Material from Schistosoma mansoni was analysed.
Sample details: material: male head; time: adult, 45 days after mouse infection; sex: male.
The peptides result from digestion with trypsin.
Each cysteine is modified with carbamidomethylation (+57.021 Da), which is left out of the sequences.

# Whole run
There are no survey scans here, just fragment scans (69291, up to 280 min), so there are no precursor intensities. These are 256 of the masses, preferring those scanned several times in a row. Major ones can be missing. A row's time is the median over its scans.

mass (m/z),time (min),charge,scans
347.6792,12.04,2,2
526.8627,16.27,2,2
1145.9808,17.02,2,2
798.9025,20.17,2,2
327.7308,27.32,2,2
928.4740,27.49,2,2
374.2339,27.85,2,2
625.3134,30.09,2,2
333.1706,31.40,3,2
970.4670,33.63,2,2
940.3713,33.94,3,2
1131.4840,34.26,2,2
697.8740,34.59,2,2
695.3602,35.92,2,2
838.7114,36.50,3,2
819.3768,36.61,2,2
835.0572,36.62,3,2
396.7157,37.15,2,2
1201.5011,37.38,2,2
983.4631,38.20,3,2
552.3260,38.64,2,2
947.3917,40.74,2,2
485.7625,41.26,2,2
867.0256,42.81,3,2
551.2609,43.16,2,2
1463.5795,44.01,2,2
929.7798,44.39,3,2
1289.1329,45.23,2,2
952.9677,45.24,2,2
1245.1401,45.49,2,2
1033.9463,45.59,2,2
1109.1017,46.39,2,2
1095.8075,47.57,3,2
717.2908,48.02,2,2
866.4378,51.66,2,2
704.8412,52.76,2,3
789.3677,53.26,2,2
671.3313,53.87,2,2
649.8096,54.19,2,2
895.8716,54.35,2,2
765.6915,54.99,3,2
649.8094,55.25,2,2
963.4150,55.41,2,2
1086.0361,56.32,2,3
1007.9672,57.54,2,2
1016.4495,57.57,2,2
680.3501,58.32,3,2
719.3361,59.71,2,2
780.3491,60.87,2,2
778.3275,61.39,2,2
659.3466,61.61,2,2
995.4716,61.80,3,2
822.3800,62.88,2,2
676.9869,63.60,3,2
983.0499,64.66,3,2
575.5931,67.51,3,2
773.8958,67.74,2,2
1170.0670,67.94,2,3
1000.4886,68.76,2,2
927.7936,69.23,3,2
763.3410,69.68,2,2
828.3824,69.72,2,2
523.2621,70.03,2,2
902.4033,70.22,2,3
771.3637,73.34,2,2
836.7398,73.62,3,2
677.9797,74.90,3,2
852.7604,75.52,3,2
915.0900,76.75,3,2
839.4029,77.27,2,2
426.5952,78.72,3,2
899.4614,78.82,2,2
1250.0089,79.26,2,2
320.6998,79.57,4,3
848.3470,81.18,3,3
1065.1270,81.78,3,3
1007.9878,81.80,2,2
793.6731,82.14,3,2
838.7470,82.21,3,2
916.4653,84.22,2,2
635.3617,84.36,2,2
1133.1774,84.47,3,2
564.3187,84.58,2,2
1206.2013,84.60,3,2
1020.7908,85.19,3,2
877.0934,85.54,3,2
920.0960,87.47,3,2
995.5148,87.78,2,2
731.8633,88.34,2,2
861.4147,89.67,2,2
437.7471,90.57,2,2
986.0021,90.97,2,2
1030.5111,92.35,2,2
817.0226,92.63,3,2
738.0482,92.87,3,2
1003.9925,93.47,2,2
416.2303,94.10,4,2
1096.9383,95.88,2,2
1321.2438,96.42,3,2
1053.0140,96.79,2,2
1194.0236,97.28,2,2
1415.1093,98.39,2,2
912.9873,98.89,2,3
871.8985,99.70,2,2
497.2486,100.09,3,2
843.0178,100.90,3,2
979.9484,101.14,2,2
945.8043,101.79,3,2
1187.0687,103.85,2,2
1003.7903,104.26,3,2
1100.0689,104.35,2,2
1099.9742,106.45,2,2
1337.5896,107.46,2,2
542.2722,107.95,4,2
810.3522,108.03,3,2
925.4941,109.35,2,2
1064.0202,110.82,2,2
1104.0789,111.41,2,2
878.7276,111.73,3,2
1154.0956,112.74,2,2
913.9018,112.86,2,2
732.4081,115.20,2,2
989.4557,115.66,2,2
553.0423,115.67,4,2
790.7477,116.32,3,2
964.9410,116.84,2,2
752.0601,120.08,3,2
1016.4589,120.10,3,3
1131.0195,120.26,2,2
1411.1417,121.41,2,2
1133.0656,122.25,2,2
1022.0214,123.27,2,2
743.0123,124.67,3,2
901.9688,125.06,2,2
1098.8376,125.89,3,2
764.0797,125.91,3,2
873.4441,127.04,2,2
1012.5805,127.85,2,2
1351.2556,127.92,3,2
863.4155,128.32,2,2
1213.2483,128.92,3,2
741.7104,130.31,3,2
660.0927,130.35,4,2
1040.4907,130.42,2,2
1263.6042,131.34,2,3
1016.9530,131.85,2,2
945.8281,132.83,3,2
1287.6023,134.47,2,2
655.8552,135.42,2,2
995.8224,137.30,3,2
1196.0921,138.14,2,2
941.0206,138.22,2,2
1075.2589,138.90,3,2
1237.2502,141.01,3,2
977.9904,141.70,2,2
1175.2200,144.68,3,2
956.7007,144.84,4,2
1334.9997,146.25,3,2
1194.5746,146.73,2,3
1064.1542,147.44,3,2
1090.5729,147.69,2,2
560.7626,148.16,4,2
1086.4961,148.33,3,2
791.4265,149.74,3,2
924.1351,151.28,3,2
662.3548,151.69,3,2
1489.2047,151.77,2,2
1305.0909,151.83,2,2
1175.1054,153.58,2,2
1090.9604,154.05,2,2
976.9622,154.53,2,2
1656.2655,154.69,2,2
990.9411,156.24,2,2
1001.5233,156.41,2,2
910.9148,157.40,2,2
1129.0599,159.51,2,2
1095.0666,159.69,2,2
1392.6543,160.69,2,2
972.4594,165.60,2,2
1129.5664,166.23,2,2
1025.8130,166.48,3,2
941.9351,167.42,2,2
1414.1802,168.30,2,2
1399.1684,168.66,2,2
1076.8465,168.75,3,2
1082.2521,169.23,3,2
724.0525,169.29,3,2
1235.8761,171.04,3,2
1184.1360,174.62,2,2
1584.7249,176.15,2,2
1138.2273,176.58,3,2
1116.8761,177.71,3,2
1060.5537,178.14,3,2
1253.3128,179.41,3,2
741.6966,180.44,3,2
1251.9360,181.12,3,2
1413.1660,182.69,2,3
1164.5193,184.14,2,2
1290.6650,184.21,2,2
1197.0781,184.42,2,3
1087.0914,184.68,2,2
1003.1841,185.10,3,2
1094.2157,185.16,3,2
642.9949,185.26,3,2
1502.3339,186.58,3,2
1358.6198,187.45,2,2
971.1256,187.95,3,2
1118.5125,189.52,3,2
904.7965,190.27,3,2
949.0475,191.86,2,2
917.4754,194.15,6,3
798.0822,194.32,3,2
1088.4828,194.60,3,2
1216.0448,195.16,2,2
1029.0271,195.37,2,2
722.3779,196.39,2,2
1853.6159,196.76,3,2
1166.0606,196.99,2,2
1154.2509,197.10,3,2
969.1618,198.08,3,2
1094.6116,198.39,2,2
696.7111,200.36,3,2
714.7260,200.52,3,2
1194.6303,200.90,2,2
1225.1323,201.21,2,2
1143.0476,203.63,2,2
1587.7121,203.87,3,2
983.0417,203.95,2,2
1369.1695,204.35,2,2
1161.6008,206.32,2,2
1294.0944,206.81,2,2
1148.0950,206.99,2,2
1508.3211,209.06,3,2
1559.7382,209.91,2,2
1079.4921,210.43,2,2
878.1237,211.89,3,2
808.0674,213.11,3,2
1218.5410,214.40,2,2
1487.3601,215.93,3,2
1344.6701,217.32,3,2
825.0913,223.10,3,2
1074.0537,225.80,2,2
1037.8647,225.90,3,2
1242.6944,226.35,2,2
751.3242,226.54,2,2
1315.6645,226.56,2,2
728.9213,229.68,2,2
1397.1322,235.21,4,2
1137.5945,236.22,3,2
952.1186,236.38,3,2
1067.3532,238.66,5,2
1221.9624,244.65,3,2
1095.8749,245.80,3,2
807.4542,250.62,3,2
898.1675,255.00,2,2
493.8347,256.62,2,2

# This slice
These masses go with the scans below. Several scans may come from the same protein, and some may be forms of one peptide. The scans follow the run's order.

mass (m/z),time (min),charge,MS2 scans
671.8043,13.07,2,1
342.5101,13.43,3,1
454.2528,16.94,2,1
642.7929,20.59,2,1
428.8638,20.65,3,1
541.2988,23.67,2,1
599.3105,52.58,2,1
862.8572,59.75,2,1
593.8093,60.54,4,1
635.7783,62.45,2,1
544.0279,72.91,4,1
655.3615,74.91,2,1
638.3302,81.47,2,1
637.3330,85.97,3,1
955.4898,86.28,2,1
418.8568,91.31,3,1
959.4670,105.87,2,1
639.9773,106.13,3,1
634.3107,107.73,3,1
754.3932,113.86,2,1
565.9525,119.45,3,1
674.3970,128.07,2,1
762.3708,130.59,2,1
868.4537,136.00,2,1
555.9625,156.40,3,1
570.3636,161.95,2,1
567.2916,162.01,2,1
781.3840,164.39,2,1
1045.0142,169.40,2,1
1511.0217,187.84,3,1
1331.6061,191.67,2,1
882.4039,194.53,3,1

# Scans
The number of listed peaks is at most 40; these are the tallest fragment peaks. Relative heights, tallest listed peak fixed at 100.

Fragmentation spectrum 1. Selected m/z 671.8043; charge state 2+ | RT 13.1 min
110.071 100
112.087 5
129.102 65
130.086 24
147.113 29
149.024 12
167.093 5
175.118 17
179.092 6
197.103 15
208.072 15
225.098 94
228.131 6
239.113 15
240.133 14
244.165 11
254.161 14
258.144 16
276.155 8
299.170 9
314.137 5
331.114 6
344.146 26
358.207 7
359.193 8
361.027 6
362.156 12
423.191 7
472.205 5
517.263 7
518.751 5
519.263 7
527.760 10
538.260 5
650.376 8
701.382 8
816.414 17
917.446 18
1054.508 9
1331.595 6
Assignments: 147.113 = y(1) +K; 276.155 = y(2) +E; 423.191 = y(3) +M[+15.9949]; 225.098 = b(2) +SH; 362.156 = b(3) +H; 129.102 = y(1)-H2O; 130.086 = y(1)-NH3; 258.144 = y(2)-H2O; 359.193 = y(3)-CH4SO; 517.263 = y(5)-CH4SO; 701.382 = y(7)-CH4SO; 816.414 = y(8)-CH4SO; 1054.508 = y(10)-CH4SO; 344.146 = b(3)-H2O; 197.103 = a(2); 239.113 = int. HT; 110.071 = immonium H
Assignment: SHHTDAISAM[+15.9949]EK
Match probability: 0.90
From: 1-acylglycerol-3-phosphate O-acyltransferase (A0A3Q0KB97)

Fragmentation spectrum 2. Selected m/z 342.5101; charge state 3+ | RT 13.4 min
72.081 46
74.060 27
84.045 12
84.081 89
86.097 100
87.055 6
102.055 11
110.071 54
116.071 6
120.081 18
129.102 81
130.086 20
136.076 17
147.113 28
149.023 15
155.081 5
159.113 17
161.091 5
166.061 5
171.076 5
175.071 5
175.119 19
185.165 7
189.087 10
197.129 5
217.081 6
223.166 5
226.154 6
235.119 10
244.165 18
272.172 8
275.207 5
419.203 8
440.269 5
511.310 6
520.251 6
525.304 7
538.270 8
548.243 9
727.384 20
Assignments: 147.113 = y(1) +K; 74.060 = y(1)++; 244.165 = y(2) +P; 419.203 = b(3) +FRD; 548.243 = b(4) +E; 129.102 = y(1)-H2O; 130.086 = y(1)-NH3; 226.154 = y(2)-H2O; 520.251 = a(4); 84.045 = immonium E-H2O; 84.081 = immonium K-NH3; 102.055 = immonium E; 110.071 = immonium H; 120.081 = immonium F
Assignment: FRDEPHPK
Match probability: 0.70
Other candidates: something else, 0.30
From: proline--tRNA ligase (A0A3Q0KDH6), if the peptide is right

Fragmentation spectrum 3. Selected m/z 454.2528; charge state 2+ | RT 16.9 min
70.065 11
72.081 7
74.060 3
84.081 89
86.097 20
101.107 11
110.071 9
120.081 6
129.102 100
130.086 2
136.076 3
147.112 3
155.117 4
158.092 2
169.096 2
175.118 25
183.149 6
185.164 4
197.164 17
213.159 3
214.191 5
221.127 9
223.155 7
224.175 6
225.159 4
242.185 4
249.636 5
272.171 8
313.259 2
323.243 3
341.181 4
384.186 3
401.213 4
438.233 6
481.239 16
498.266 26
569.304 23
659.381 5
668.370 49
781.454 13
Assignments: 175.118 = y(1) +R; 659.381 = y(5); 158.092 = y(1)-NH3; 74.060 = a(1); 221.127 = a(2); 84.081 = immonium K-NH3; 86.097 = immonium L/I; 101.107 = immonium K; 120.081 = immonium F
Assignment: TFLENKR
Match probability: 0.90
From: Leucine-rich repeat flightless-interacting protein 2 (A0A5K4F4D7)

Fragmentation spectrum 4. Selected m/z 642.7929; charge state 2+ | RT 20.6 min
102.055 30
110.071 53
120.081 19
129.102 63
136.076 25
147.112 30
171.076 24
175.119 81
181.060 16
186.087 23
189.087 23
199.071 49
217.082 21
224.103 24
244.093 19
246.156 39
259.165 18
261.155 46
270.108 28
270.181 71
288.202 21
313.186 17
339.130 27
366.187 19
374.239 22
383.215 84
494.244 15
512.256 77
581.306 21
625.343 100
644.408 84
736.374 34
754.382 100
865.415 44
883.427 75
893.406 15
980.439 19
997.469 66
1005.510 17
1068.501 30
Assignments: 175.119 = y(1) +R; 246.156 = y(2) +A; 383.215 = y(3) +H; 512.256 = y(4) +E; 625.343 = y(5) +L; 754.382 = y(6) +E; 883.427 = y(7) +E; 997.469 = y(8) +N; 1068.501 = y(9) +A; 217.082 = b(2) +ES; 366.187 = y(3)-NH3; 494.244 = y(4)-H2O; 736.374 = y(6)-H2O; 865.415 = y(7)-H2O; 980.439 = y(8)-NH3; 199.071 = b(2)-H2O; 270.108 = b(3)-H2O; 102.055 = a(1); 189.087 = a(2); 186.087 = int. AN; 244.093 = int. NE; 110.071 = immonium H
Assignment: ESANEELEHAR
Match probability: 0.99
From: Ferritin (A0A3Q0KGV9)

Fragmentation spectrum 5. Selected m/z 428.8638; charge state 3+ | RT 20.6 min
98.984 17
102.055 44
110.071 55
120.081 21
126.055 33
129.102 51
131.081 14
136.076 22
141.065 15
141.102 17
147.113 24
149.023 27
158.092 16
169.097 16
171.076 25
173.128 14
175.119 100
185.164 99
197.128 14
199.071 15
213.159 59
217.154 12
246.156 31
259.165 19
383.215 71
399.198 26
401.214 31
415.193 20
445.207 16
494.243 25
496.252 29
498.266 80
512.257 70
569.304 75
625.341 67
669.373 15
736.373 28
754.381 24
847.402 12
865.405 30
The same neutral mass as scan 4, in a different charge state and at about the same time. Recurring here: that scan's y(1), y(2), y(3), y(4), y(5) and y(6).
Assignments: 175.119 = y(1) +R; 246.156 = y(2) +A; 383.215 = y(3) +H; 512.257 = y(4) +E; 625.341 = y(5) +L; 754.381 = y(6) +E; 158.092 = y(1)-NH3; 494.243 = y(4)-H2O; 736.373 = y(6)-H2O; 199.071 = b(2)-H2O; 102.055 = a(1); 110.071 = immonium H
Assignment: ESANEELEHAR
Match probability: 0.99
From: Ferritin (A0A3Q0KGV9)

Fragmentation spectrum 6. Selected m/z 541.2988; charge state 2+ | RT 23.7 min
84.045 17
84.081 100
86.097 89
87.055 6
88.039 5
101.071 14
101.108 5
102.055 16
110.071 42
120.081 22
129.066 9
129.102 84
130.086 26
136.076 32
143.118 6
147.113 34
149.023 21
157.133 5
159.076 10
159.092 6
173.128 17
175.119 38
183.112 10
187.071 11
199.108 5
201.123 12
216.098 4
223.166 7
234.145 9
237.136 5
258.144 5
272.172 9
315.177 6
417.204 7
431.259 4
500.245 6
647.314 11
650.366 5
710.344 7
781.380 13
Assignments: 147.113 = y(1) +K; 129.102 = y(1)-H2O; 130.086 = y(1)-NH3; 101.108 = a(1); 84.081 = immonium K-NH3; 88.039 = immonium D; 120.081 = immonium F
Assignment: KTDVSTGFVK
Match probability: 0.60
Other candidates: something else, 0.40
From: Transmembrane protein (A0A5K4FCI9), if the peptide is right

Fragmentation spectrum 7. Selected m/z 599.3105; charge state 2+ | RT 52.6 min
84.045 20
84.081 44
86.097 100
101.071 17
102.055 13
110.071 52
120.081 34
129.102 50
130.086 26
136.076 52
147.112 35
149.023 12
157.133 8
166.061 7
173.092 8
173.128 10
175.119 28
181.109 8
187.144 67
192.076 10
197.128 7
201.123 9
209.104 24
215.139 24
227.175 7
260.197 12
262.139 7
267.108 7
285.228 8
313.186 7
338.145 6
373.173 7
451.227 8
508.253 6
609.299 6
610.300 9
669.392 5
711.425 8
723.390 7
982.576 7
Assignments: 147.112 = y(1) +K; 262.139 = y(2) +D; 209.104 = b(2) +AH; 129.102 = y(1)-H2O; 130.086 = y(1)-NH3; 373.173 = y(3)-H2O; 181.109 = a(2); 84.045 = immonium E-H2O; 84.081 = immonium K-NH3; 86.097 = immonium L/I; 102.055 = immonium E; 110.071 = immonium H
Assignment: AHSALDVIEDK
Match probability: 0.90
From: Trafficking protein particle complex subunit 2-like protein (G4VLM6)

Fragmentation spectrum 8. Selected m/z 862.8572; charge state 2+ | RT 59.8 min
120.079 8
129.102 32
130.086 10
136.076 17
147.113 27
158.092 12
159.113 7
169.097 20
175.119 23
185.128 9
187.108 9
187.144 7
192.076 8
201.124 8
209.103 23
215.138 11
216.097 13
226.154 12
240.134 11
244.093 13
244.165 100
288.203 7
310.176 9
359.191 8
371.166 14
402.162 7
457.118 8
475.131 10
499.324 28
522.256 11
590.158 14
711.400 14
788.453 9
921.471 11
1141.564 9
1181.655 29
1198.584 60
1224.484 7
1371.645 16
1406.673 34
Assignments: 147.113 = y(1) +K; 244.165 = y(2) +P; 359.191 = y(3) +D; 522.256 = y(4) +Y; 1224.484 = y(10); 187.108 = b(2) +VS; 129.102 = y(1)-H2O; 130.086 = y(1)-NH3; 226.154 = y(2)-H2O; 169.097 = b(2)-H2O; 240.134 = b(3)-H2O; 159.113 = a(2); 402.162 = int. SANE; 475.131 = int. EDDD; 136.076 = immonium Y
Assignment: VSANEDDDEDIYDPK
Match probability: 0.90
From: Sulfhydryl oxidase (A0A3Q0KJX9)

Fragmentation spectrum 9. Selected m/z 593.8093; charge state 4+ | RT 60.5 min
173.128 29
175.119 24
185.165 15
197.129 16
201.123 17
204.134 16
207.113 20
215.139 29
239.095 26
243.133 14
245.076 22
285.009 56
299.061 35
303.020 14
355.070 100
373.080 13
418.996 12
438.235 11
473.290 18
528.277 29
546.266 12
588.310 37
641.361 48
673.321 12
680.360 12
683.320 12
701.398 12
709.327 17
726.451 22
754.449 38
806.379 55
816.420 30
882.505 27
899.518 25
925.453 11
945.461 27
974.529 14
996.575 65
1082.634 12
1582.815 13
Assignments: 204.134 = y(2) +GK; 899.518 = y(8); 996.575 = y(9) +P; 1582.815 = y(14); 528.277 = y(14)+++
Assignment: AKEM[+15.9949]VSKPSIECPPDKIELGK
Match probability: 0.60
Other candidates: something else, 0.40
From: Sulfhydryl oxidase (A0A3Q0KJX9), if the peptide is right
Probable second peptide in the scan: ELEDIDAVQR (2+, m/z 594.30): 175.119 = y(1); 243.133 = b(2); 588.310 = y(5); 701.398 = y(6); 816.420 = y(7); 945.461 = y(8)

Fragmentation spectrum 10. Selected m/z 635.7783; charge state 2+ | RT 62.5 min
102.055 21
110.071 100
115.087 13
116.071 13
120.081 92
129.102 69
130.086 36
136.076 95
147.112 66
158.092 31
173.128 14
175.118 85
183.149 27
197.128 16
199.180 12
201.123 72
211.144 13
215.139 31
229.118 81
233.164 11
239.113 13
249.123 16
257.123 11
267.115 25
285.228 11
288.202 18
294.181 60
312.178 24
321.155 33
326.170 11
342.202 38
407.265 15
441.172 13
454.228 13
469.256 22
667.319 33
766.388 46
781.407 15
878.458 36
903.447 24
Assignments: 175.118 = y(1) +R; 469.256 = y(3) +FF; 441.172 = b(4); 158.092 = y(1)-NH3; 667.319 = y(5)-CH4SO; 766.388 = y(6)-CH4SO; 903.447 = y(7)-CH4SO; 110.071 = immonium H; 120.081 = immonium F
Assignment: SDTHVM[+15.9949]DFFR
Match probability: 0.90
From: NADH dehydrogenase [ubiquinone] 1 alpha subcomplex subunit 6 (c4297_g1_i1, A0A146MHS2)

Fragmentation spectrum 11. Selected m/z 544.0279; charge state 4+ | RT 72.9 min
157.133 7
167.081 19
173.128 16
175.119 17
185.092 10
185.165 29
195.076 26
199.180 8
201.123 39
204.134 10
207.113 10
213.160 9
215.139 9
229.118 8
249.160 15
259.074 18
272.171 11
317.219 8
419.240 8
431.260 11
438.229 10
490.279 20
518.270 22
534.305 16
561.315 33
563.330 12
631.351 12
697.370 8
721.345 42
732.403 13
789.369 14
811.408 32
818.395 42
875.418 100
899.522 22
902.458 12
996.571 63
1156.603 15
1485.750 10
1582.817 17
Assignments: 204.134 = y(2) +GK; 317.219 = y(3) +L; 899.522 = y(8); 996.571 = y(9) +P; 1156.603 = y(10) +C; 1485.750 = y(13) +SIE; 1582.817 = y(14) +P; 490.279 = y(9)-NH3++; 259.074 = b(2)-H2O
Assignment: EM[+15.9949]VSKPSIECPPDKIELGK
Match probability: 0.90
From: Sulfhydryl oxidase (A0A3Q0KJX9)

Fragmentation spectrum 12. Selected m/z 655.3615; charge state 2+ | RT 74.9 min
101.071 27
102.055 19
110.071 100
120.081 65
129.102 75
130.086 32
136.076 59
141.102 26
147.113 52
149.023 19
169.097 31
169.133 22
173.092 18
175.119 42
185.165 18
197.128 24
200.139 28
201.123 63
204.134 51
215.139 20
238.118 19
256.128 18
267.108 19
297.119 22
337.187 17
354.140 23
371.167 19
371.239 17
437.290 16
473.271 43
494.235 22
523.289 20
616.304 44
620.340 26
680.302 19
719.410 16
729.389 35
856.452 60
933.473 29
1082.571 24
Assignments: 147.113 = y(1) +K; 204.134 = y(2) +G; 494.235 = b(4); 129.102 = y(1)-H2O; 130.086 = y(1)-NH3; 200.139 = a(2); 102.055 = immonium E; 110.071 = immonium H
Assignment: NIHEVIDTAIGK
Match probability: 0.90
From: Ferritin (A0A3Q0KGV9)

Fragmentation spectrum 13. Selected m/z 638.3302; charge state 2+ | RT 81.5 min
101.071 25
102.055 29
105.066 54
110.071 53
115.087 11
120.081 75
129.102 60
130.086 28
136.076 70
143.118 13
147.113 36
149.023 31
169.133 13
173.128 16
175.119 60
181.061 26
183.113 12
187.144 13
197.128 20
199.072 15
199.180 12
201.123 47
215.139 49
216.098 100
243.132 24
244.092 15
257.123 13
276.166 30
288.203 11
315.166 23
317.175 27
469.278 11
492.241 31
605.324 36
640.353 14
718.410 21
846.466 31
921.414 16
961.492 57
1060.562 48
Assignments: 175.119 = y(1) +R; 276.166 = y(2) +T; 492.241 = y(4) +SE; 605.324 = y(5) +L; 718.410 = y(6) +L; 846.466 = y(7) +Q; 961.492 = y(8) +D; 1060.562 = y(9) +V; 216.098 = b(2) +SQ; 315.166 = b(3) +V; 199.072 = b(2)-NH3; 101.071 = immonium Q; 102.055 = immonium E
Assignment: SQVDQLLSETR
Match probability: 0.99
From: 1-acylglycerol-3-phosphate O-acyltransferase (A0A3Q0KB97)

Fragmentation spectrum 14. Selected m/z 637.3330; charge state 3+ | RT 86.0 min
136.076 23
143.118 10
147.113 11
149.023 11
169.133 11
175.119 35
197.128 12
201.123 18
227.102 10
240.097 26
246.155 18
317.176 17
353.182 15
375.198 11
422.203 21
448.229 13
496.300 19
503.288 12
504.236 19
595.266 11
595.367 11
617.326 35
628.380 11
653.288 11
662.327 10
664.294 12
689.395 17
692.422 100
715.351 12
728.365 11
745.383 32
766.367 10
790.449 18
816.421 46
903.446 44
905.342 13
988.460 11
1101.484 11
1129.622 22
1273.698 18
Assignments: 175.119 = y(1) +R; 246.155 = y(2) +A; 496.300 = y(4) +LH; 595.367 = y(5) +V; 692.422 = y(6) +P; 1101.484 = b(10)-H2O; 136.076 = immonium Y
Assignment: EYSHSSVDLTVPVLHAR
Match probability: 0.90
From: NADH dehydrogenase [ubiquinone] 1 alpha subcomplex subunit 6 (c4297_g1_i1, A0A146MHS2)

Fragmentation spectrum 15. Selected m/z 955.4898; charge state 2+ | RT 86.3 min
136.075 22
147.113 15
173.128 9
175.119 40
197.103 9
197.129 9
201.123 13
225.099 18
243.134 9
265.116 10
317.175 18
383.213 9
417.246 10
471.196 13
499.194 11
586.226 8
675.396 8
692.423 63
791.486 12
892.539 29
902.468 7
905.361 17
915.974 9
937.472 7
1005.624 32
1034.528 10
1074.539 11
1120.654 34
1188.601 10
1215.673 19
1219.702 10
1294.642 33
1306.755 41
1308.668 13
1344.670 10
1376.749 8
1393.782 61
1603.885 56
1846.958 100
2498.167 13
Assignments: 175.119 = y(1) +R; 383.213 = y(3) +HA; 692.423 = y(6) +PVL; 791.486 = y(7) +V; 892.539 = y(8) +T; 1005.624 = y(9) +L; 1120.654 = y(10) +D; 1219.702 = y(11) +V; 1306.755 = y(12) +S; 1393.782 = y(13) +S; 905.361 = b(8); 675.396 = y(6)-NH3; 1376.749 = y(13)-NH3; 499.194 = b(4)-H2O; 586.226 = b(5)-H2O; 265.116 = a(2); 173.128 = int. TV-CO; 197.103 = int. SH-CO; 197.129 = int. VP; 201.123 = int. TV; 225.099 = int. SH; 136.075 = immonium Y
Assignment: EYSHSSVDLTVPVLHAR
Match probability: 0.99
From: NADH dehydrogenase [ubiquinone] 1 alpha subcomplex subunit 6 (c4297_g1_i1, A0A146MHS2)

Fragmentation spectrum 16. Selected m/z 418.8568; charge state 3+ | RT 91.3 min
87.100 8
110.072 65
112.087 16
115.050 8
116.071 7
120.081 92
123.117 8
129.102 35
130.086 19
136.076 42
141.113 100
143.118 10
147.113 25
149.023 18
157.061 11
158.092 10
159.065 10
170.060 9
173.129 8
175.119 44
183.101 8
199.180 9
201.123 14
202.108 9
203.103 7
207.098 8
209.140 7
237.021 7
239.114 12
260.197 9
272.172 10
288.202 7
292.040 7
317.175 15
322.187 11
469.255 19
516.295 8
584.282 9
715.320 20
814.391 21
Assignments: 175.119 = y(1) +R; 322.187 = y(2) +F; 469.255 = y(3) +F; 584.282 = y(4) +D; 715.320 = y(5) +M; 814.391 = y(6) +V; 158.092 = y(1)-NH3; 110.072 = immonium H; 112.087 = immonium R-NH3; 120.081 = immonium F
Assignment: SDTHVMDFFR
Match probability: 0.99
From: NADH dehydrogenase [ubiquinone] 1 alpha subcomplex subunit 6 (c4297_g1_i1, A0A146MHS2)

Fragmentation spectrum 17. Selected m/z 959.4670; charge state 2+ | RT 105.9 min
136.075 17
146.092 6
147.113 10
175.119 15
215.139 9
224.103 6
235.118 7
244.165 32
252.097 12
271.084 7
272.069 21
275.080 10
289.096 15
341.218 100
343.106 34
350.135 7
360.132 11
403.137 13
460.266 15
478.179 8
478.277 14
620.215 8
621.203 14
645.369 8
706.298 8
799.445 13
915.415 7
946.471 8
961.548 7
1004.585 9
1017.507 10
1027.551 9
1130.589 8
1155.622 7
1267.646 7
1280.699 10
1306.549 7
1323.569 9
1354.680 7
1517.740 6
Assignments: 147.113 = y(1) +K; 244.165 = y(2) +P; 341.218 = y(3) +P; 478.277 = y(4) +H; 1004.585 = y(9); 1280.699 = y(11) +FE; 289.096 = b(2) +QC; 360.132 = b(3) +A; 460.266 = y(4)-H2O; 271.084 = b(2)-H2O; 272.069 = b(2)-NH3; 343.106 = b(3)-NH3; 620.215 = b(5)-H2O; 621.203 = b(5)-NH3; 1323.569 = b(11)-H2O; 235.118 = int. HP; 350.135 = int. AYD; 136.075 = immonium Y
Assignment: QCAYDFESNIIVHPPK
Match probability: 0.90
From: Sulfhydryl oxidase (A0A3Q0KJX9)

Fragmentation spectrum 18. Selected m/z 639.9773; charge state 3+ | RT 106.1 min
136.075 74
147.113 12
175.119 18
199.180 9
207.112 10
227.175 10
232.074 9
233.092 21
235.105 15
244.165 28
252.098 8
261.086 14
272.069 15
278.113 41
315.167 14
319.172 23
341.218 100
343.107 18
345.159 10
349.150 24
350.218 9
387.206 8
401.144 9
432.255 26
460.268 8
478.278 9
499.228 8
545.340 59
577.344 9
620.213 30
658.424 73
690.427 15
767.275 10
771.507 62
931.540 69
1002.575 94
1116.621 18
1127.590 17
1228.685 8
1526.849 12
Same neutral mass as scan 17, in a different charge state and at about the same time. The peaks in common include scan 17's y(1), y(2), y(3) and y(4).
Assignments: 147.113 = y(1) +K; 244.165 = y(2) +P; 341.218 = y(3) +P; 478.278 = y(4) +H; 577.344 = y(5) +V; 690.427 = y(6) +I; 460.268 = y(4)-H2O; 272.069 = b(2)-NH3; 343.107 = b(3)-NH3; 620.213 = b(5)-H2O; 767.275 = b(6)-H2O; 315.167 = int. SNI; 350.218 = int. IVH; 136.075 = immonium Y
Assignment: QCAYDFESNIIVHPPK
Match probability: 0.90
From: Sulfhydryl oxidase (A0A3Q0KJX9)
Probable second peptide in the scan: YNACLIIIGSR (2+, m/z 640.35): 175.119 = y(1); 278.113 = b(2); 319.172 = y(3); 349.150 = b(3); 432.255 = y(4); 545.340 = y(5); 658.424 = y(6); 771.507 = y(7); 931.540 = y(8); 1002.575 = y(9); 1116.621 = y(10)

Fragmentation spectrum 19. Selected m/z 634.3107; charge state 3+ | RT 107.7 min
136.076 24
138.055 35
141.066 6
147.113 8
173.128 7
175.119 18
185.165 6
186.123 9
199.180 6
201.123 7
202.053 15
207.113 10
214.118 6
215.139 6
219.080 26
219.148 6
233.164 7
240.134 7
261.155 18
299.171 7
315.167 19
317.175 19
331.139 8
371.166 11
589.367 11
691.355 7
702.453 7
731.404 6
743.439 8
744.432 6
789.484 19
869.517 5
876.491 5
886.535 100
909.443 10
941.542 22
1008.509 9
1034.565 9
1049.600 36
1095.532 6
Assignments: 147.113 = y(1) +K; 261.155 = y(2) +N; 299.171 = b(3) +NAL; 1095.532 = y(9)-CH4SO
Assignment: NALSGWLCM[+15.9949]QHNLVNK
Match probability: 0.60
Other candidates: something else, 0.40
From: Sulfhydryl oxidase (A0A3Q0KJX9), if the peptide is right

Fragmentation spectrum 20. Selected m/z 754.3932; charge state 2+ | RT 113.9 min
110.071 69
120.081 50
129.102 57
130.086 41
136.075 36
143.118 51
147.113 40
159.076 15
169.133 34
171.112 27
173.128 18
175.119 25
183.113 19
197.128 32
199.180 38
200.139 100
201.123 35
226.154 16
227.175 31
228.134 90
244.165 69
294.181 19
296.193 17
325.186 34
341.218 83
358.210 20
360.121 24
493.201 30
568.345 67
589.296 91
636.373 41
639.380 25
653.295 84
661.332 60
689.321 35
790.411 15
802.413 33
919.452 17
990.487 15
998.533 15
Assignments: 147.113 = y(1) +K; 294.181 = y(2) +F; 653.295 = y(5) +PM[+15.9949]D; 228.134 = b(2) +NI; 341.218 = b(3) +L; 129.102 = y(1)-H2O; 130.086 = y(1)-NH3; 589.296 = y(5)-CH4SO; 919.452 = y(9)-CH4SO; 990.487 = y(10)-CH4SO; 200.139 = a(2); 360.121 = int. PM[+15.9949]D; 120.081 = immonium F
Assignment: NILLASSGVPM[+15.9949]DFK
Match probability: 0.90
From: a variant or close relative of Ferritin (A0A3Q0KGV9)

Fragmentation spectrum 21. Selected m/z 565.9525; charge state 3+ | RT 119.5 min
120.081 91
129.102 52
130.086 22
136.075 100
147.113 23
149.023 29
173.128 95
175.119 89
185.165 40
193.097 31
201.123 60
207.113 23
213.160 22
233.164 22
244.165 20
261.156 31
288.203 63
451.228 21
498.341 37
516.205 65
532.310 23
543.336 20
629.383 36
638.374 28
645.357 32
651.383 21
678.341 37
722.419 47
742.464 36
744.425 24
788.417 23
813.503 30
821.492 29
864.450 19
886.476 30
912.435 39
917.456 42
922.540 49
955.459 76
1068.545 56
Assignments: 147.113 = y(1) +K; 261.156 = y(2) +N; 532.310 = y(5) +ASL; 129.102 = y(1)-H2O; 130.086 = y(1)-NH3; 678.341 = y(6)-NH3; 912.435 = b(8)-H2O; 136.075 = immonium Y
Assignment: DKLEDLTDAYASLNK
Match probability: 0.60
Other candidates: something else, 0.40
From: Leucine-rich repeat flightless-interacting protein 2 (A0A5K4F4D7), if the peptide is right

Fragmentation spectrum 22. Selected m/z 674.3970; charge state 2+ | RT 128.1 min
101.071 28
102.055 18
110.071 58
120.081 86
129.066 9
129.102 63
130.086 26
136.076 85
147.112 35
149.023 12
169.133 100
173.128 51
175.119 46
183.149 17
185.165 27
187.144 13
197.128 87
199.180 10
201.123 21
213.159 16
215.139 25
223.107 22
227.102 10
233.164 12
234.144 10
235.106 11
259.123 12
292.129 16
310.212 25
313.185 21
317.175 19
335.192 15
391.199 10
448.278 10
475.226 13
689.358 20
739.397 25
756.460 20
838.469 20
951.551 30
Assignments: 147.112 = y(1) +K; 234.144 = y(2) +S; 335.192 = y(3) +T; 448.278 = y(4) +I; 739.397 = y(6) +YQ; 838.469 = y(7) +V; 951.551 = y(8) +L; 201.123 = b(2) +SL; 129.102 = y(1)-H2O; 130.086 = y(1)-NH3; 173.128 = a(2); 310.212 = int. LPV; 391.199 = int. VYQ; 101.071 = immonium Q; 136.076 = immonium Y
Assignment: SLPVLVYQITSK
Match probability: 0.99
From: proline--tRNA ligase (A0A3Q0KDH6)

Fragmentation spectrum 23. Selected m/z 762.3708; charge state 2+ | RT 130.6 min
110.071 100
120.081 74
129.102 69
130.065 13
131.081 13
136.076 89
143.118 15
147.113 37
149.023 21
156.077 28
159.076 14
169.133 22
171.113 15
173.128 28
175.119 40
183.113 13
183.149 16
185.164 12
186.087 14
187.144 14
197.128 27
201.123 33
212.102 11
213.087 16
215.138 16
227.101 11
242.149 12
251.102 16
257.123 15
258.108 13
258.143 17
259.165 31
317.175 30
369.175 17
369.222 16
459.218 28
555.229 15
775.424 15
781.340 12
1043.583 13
Assignments: none made
Assignment: no reliable match

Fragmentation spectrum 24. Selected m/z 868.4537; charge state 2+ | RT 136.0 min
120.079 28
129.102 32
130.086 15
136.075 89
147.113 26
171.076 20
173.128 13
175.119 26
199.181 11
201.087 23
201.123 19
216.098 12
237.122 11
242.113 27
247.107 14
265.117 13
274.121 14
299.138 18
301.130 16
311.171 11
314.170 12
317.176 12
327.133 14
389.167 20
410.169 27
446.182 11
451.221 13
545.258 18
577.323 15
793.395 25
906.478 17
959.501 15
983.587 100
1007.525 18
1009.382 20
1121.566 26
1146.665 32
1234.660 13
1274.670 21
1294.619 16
Assignments: 147.113 = y(1) +K; 577.323 = y(5); 793.395 = y(7) +SE; 906.478 = y(8) +L; 1007.525 = y(9) +T; 1121.566 = y(10) +N; 1234.660 = y(11) +L; 389.167 = b(4); 129.102 = y(1)-H2O; 130.086 = y(1)-NH3; 171.076 = b(2)-H2O; 242.113 = b(3)-H2O; 314.170 = int. AEL
Assignment: STAELLNTLSETTLDK
Match probability: 0.99
From: Leucine-rich repeat flightless-interacting protein 2 (A0A5K4F4D7)

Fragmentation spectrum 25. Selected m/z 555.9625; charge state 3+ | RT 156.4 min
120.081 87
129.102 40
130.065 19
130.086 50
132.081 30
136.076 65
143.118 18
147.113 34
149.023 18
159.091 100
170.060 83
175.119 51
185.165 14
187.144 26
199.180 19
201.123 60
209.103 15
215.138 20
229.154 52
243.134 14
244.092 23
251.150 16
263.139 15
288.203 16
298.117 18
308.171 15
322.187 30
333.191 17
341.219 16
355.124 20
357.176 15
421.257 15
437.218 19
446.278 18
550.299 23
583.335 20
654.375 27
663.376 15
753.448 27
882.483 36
Assignments: 147.113 = y(1) +K; 333.191 = y(2) +W; 446.278 = y(3) +L; 583.335 = y(4) +H; 654.375 = y(5) +A; 753.448 = y(6) +V; 882.483 = y(7) +E; 129.102 = y(1)-H2O; 130.086 = y(1)-NH3; 298.117 = b(2)-NH3; 308.171 = int. VAH; 322.187 = int. AHL; 357.176 = int. NEL; 421.257 = int. VAHL; 159.091 = immonium W
Assignment: WQNELLEVAHLWK
Match probability: 0.99
From: NADH dehydrogenase [ubiquinone] 1 alpha subcomplex subunit 6 (c4297_g1_i1, A0A146MHS2)

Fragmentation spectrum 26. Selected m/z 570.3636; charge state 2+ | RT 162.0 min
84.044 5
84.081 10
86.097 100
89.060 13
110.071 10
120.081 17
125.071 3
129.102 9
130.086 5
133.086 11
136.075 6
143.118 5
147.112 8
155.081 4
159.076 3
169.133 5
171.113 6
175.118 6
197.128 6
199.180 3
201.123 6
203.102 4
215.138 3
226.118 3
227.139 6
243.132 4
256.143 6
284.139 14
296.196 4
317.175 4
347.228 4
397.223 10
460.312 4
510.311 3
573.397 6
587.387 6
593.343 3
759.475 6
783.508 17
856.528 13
Assignments: 147.112 = y(1) +K; 347.228 = y(3) +TV; 460.312 = y(4) +L; 573.397 = y(5) +I; 759.475 = y(6) +W; 856.528 = y(7) +P; 171.113 = b(2) +LG; 129.102 = y(1)-H2O; 130.086 = y(1)-NH3; 143.118 = a(2); 197.128 = int. LT-H2O; 201.123 = int. TV; 215.138 = int. LT; 256.143 = int. PW-CO; 284.139 = int. PW; 397.223 = int. IPW; 510.311 = int. IPWI; 84.081 = immonium K-NH3; 86.097 = immonium L/I
Assignment: LGIPWILTVK
Match probability: 0.99
From: proline--tRNA ligase (A0A3Q0KDH6)

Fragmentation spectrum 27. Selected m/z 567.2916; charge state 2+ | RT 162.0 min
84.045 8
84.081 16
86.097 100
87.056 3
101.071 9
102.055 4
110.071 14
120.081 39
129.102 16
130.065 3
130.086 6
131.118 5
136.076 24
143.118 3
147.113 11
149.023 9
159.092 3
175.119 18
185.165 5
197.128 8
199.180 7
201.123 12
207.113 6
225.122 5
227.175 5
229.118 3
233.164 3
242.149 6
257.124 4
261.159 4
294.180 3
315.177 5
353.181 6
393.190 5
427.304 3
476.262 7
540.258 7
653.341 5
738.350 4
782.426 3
Assignments: 175.119 = y(1) +R; 393.190 = y(3) +SM; 540.258 = y(4) +F; 653.341 = y(5) +L; 225.122 = b(2) +[-17.0265]-QI; 353.181 = b(3) +Q; 207.113 = b(2)-H2O; 84.045 = a(1); 197.128 = a(2); 233.164 = int. LF-CO; 242.149 = int. IQ; 257.124 = int. QQ; 261.159 = int. LF; 86.097 = immonium L/I; 101.071 = immonium Q; 120.081 = immonium F
Assignment: [-17.0265]-QIQQLFSMR
Match probability: 0.99
From: Leucine-rich repeat flightless-interacting protein 2 (A0A5K4F4D7)

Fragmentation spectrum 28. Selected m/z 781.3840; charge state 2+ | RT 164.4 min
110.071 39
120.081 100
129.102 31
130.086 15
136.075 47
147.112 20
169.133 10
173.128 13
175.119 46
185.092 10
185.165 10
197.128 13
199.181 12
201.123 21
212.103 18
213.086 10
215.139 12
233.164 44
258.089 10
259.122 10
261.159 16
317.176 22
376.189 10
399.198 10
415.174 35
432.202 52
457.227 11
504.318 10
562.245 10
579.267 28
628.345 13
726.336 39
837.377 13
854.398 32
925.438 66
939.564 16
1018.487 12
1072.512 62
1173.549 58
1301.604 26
Assignments: 175.119 = y(1) +R; 432.202 = y(3) +PC; 579.267 = y(4) +F; 726.336 = y(5) +F; 854.398 = y(6) +Q; 925.438 = y(7) +A; 1072.512 = y(8) +F; 1173.549 = y(9) +T; 1301.604 = y(10) +Q; 261.159 = b(2) +FL; 415.174 = y(3)-NH3; 562.245 = y(4)-NH3; 837.377 = y(6)-NH3; 233.164 = a(2); 258.089 = int. PC; 120.081 = immonium F
Assignment: FLQTFAQFFPCR
Match probability: 0.99
From: Sulfhydryl oxidase (A0A3Q0KJX9)

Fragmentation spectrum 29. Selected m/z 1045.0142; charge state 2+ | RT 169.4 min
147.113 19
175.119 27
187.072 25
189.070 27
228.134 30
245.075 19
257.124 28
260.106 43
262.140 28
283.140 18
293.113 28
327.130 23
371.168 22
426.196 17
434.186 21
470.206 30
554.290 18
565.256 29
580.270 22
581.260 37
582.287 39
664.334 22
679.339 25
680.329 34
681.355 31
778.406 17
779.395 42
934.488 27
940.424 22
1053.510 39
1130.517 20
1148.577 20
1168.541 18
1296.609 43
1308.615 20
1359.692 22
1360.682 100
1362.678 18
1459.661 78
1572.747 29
Assignments: 175.119 = y(1) +R; 940.424 = y(8); 1053.510 = y(9) +I; 1168.541 = y(10) +D; 1296.609 = y(11) +Q; 1459.661 = y(12) +Y; 1572.747 = y(13) +I; 257.124 = b(3) +GQA
Assignment: GQAFIIYQDIACATQAYR
Match probability: 0.90
From: Putative small nuclear ribonucleoprotein U1a,U2b (G4VK64)

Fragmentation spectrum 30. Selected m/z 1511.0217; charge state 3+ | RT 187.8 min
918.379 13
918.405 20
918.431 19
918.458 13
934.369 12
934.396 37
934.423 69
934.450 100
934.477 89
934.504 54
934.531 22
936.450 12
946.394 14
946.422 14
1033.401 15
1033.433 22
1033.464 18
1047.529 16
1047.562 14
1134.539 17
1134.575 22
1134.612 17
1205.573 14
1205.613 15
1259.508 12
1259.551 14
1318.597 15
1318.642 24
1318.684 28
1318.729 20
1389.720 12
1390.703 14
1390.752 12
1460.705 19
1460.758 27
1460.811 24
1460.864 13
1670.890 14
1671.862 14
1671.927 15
Assignments: none made
Assignment: none found

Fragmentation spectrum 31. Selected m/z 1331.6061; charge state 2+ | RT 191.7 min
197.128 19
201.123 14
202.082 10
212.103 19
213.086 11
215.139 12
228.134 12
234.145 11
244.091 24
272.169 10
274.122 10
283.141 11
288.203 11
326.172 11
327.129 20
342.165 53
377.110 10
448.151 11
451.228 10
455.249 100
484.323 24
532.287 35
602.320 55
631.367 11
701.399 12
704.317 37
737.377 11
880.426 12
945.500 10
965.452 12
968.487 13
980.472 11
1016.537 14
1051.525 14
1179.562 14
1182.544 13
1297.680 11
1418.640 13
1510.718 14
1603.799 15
Assignments: 234.145 = y(2) +SK; 377.110 = b(3) +M[+15.9949]ND; 448.151 = b(4) +A; 1603.799 = y(14)-H2O
Assignment: M[+15.9949]NDATTQDFLDDFLQEQVNSVSK with an M+1 precursor
Match probability: 0.40
Other candidates: something else, 0.60
From: Ferritin (A0A3Q0KGV9), if the peptide is right

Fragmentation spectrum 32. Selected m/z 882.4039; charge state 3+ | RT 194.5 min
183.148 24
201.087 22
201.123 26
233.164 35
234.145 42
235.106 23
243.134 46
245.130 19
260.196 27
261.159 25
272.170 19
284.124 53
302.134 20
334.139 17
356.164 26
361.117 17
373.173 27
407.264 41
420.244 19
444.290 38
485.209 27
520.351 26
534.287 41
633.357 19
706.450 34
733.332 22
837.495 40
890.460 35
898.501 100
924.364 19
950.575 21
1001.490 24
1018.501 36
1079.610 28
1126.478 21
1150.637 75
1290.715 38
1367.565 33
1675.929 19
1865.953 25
Assignments: 234.145 = y(2) +SK; 420.244 = y(4) +SV; 534.287 = y(5) +N; 633.357 = y(6) +V; 890.460 = y(8) +EQ; 1018.501 = y(9) +Q; 361.117 = b(3) +MND; 1001.490 = y(9)-NH3
Assignment: MNDATTQDFLDDFLQEQVNSVSK
Match probability: 0.90
From: Ferritin (A0A3Q0KGV9)

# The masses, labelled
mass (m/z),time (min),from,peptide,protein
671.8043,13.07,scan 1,SHHTDAISAM[+15.9949]EK,1-acylglycerol-3-phosphate O-acyltransferase (A0A3Q0KB97)
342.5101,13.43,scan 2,FRDEPHPK (uncertain),"proline--tRNA ligase (A0A3Q0KDH6), if the peptide is right"
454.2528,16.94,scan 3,TFLENKR,Leucine-rich repeat flightless-interacting protein 2 (A0A5K4F4D7)
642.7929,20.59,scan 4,ESANEELEHAR,Ferritin (A0A3Q0KGV9)
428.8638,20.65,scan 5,ESANEELEHAR,Ferritin (A0A3Q0KGV9)
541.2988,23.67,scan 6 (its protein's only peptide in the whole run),KTDVSTGFVK (uncertain),"Transmembrane protein (A0A5K4FCI9), if the peptide is right (rests on one peptide)"
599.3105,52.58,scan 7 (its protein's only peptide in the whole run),AHSALDVIEDK,Trafficking protein particle complex subunit 2-like protein (G4VLM6) (rests on one peptide)
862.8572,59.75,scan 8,VSANEDDDEDIYDPK,Sulfhydryl oxidase (A0A3Q0KJX9)
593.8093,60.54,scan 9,AKEM[+15.9949]VSKPSIECPPDKIELGK (uncertain),"Sulfhydryl oxidase (A0A3Q0KJX9), if the peptide is right"
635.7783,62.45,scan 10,SDTHVM[+15.9949]DFFR,NADH dehydrogenase [ubiquinone] 1 alpha subcomplex subunit 6 (A0A146MHS2)
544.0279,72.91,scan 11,EM[+15.9949]VSKPSIECPPDKIELGK,Sulfhydryl oxidase (A0A3Q0KJX9)
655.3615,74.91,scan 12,NIHEVIDTAIGK,Ferritin (A0A3Q0KGV9)
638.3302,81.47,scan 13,SQVDQLLSETR,1-acylglycerol-3-phosphate O-acyltransferase (A0A3Q0KB97)
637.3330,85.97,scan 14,EYSHSSVDLTVPVLHAR,NADH dehydrogenase [ubiquinone] 1 alpha subcomplex subunit 6 (A0A146MHS2)
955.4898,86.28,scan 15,EYSHSSVDLTVPVLHAR,NADH dehydrogenase [ubiquinone] 1 alpha subcomplex subunit 6 (A0A146MHS2)
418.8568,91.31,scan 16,SDTHVMDFFR,NADH dehydrogenase [ubiquinone] 1 alpha subcomplex subunit 6 (A0A146MHS2)
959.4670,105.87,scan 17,QCAYDFESNIIVHPPK,Sulfhydryl oxidase (A0A3Q0KJX9)
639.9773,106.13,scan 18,QCAYDFESNIIVHPPK,Sulfhydryl oxidase (A0A3Q0KJX9)
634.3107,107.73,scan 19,NALSGWLCM[+15.9949]QHNLVNK (uncertain),"Sulfhydryl oxidase (A0A3Q0KJX9), if the peptide is right"
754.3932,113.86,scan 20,NILLASSGVPM[+15.9949]DFK,a variant or close relative of Ferritin (A0A3Q0KGV9)
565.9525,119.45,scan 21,DKLEDLTDAYASLNK (uncertain),"Leucine-rich repeat flightless-interacting protein 2 (A0A5K4F4D7), if the peptide is right"
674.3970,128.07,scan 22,SLPVLVYQITSK,proline--tRNA ligase (A0A3Q0KDH6)
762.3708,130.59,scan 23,not assigned,-
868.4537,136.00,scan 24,STAELLNTLSETTLDK,Leucine-rich repeat flightless-interacting protein 2 (A0A5K4F4D7)
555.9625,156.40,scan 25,WQNELLEVAHLWK,NADH dehydrogenase [ubiquinone] 1 alpha subcomplex subunit 6 (A0A146MHS2)
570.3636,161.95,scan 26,LGIPWILTVK,proline--tRNA ligase (A0A3Q0KDH6)
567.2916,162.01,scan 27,[-17.0265]-QIQQLFSMR,Leucine-rich repeat flightless-interacting protein 2 (A0A5K4F4D7)
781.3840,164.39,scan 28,FLQTFAQFFPCR,Sulfhydryl oxidase (A0A3Q0KJX9)
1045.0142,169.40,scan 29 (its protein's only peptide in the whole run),GQAFIIYQDIACATQAYR,"Putative small nuclear ribonucleoprotein U1a,U2b (G4VK64) (rests on one peptide)"
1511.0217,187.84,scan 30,not assigned,-
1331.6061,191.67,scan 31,M[+15.9949]NDATTQDFLDDFLQEQVNSVSK with an M+1 precursor (only a guess),"Ferritin (A0A3Q0KGV9), if the peptide is right"
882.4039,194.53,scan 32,MNDATTQDFLDDFLQEQVNSVSK,Ferritin (A0A3Q0KGV9)

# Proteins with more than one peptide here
- Scans 1 and 13: 2 peptides of 1-acylglycerol-3-phosphate O-acyltransferase (A0A3Q0KB97). These scans cover residues 142-153 and 239-249 of its 265 residues.
- Scans 3, 24 and 27: 3 peptides of Leucine-rich repeat flightless-interacting protein 2 (A0A5K4F4D7). These scans cover residues 150-156 and 273-297 of its 453 residues. Scan 21 may belong here too.
- Scans 4, 5, 12, 20 and 32: 4 peptides of Ferritin (A0A3Q0KGV9) or of its close relatives. Scan 31 may belong here too.
- Scans 8, 11, 17, 18 and 28: 4 peptides of Sulfhydryl oxidase (A0A3Q0KJX9). These scans cover residues 8-22, 43-61 and 89-116 of its 168 residues. Scans 9 and 19 may belong here too.
- Scans 10, 14, 15, 16 and 25: 3 peptides of NADH dehydrogenase [ubiquinone] 1 alpha subcomplex subunit 6 (c4297_g1_i1, A0A146MHS2). These scans cover residues 39-55 and 79-101 of its 121 residues.
- Scans 22 and 26: 2 peptides of proline--tRNA ligase (A0A3Q0KDH6). These scans cover residues 132-143 and 396-405 of its 462 residues. Scan 2 may belong here too.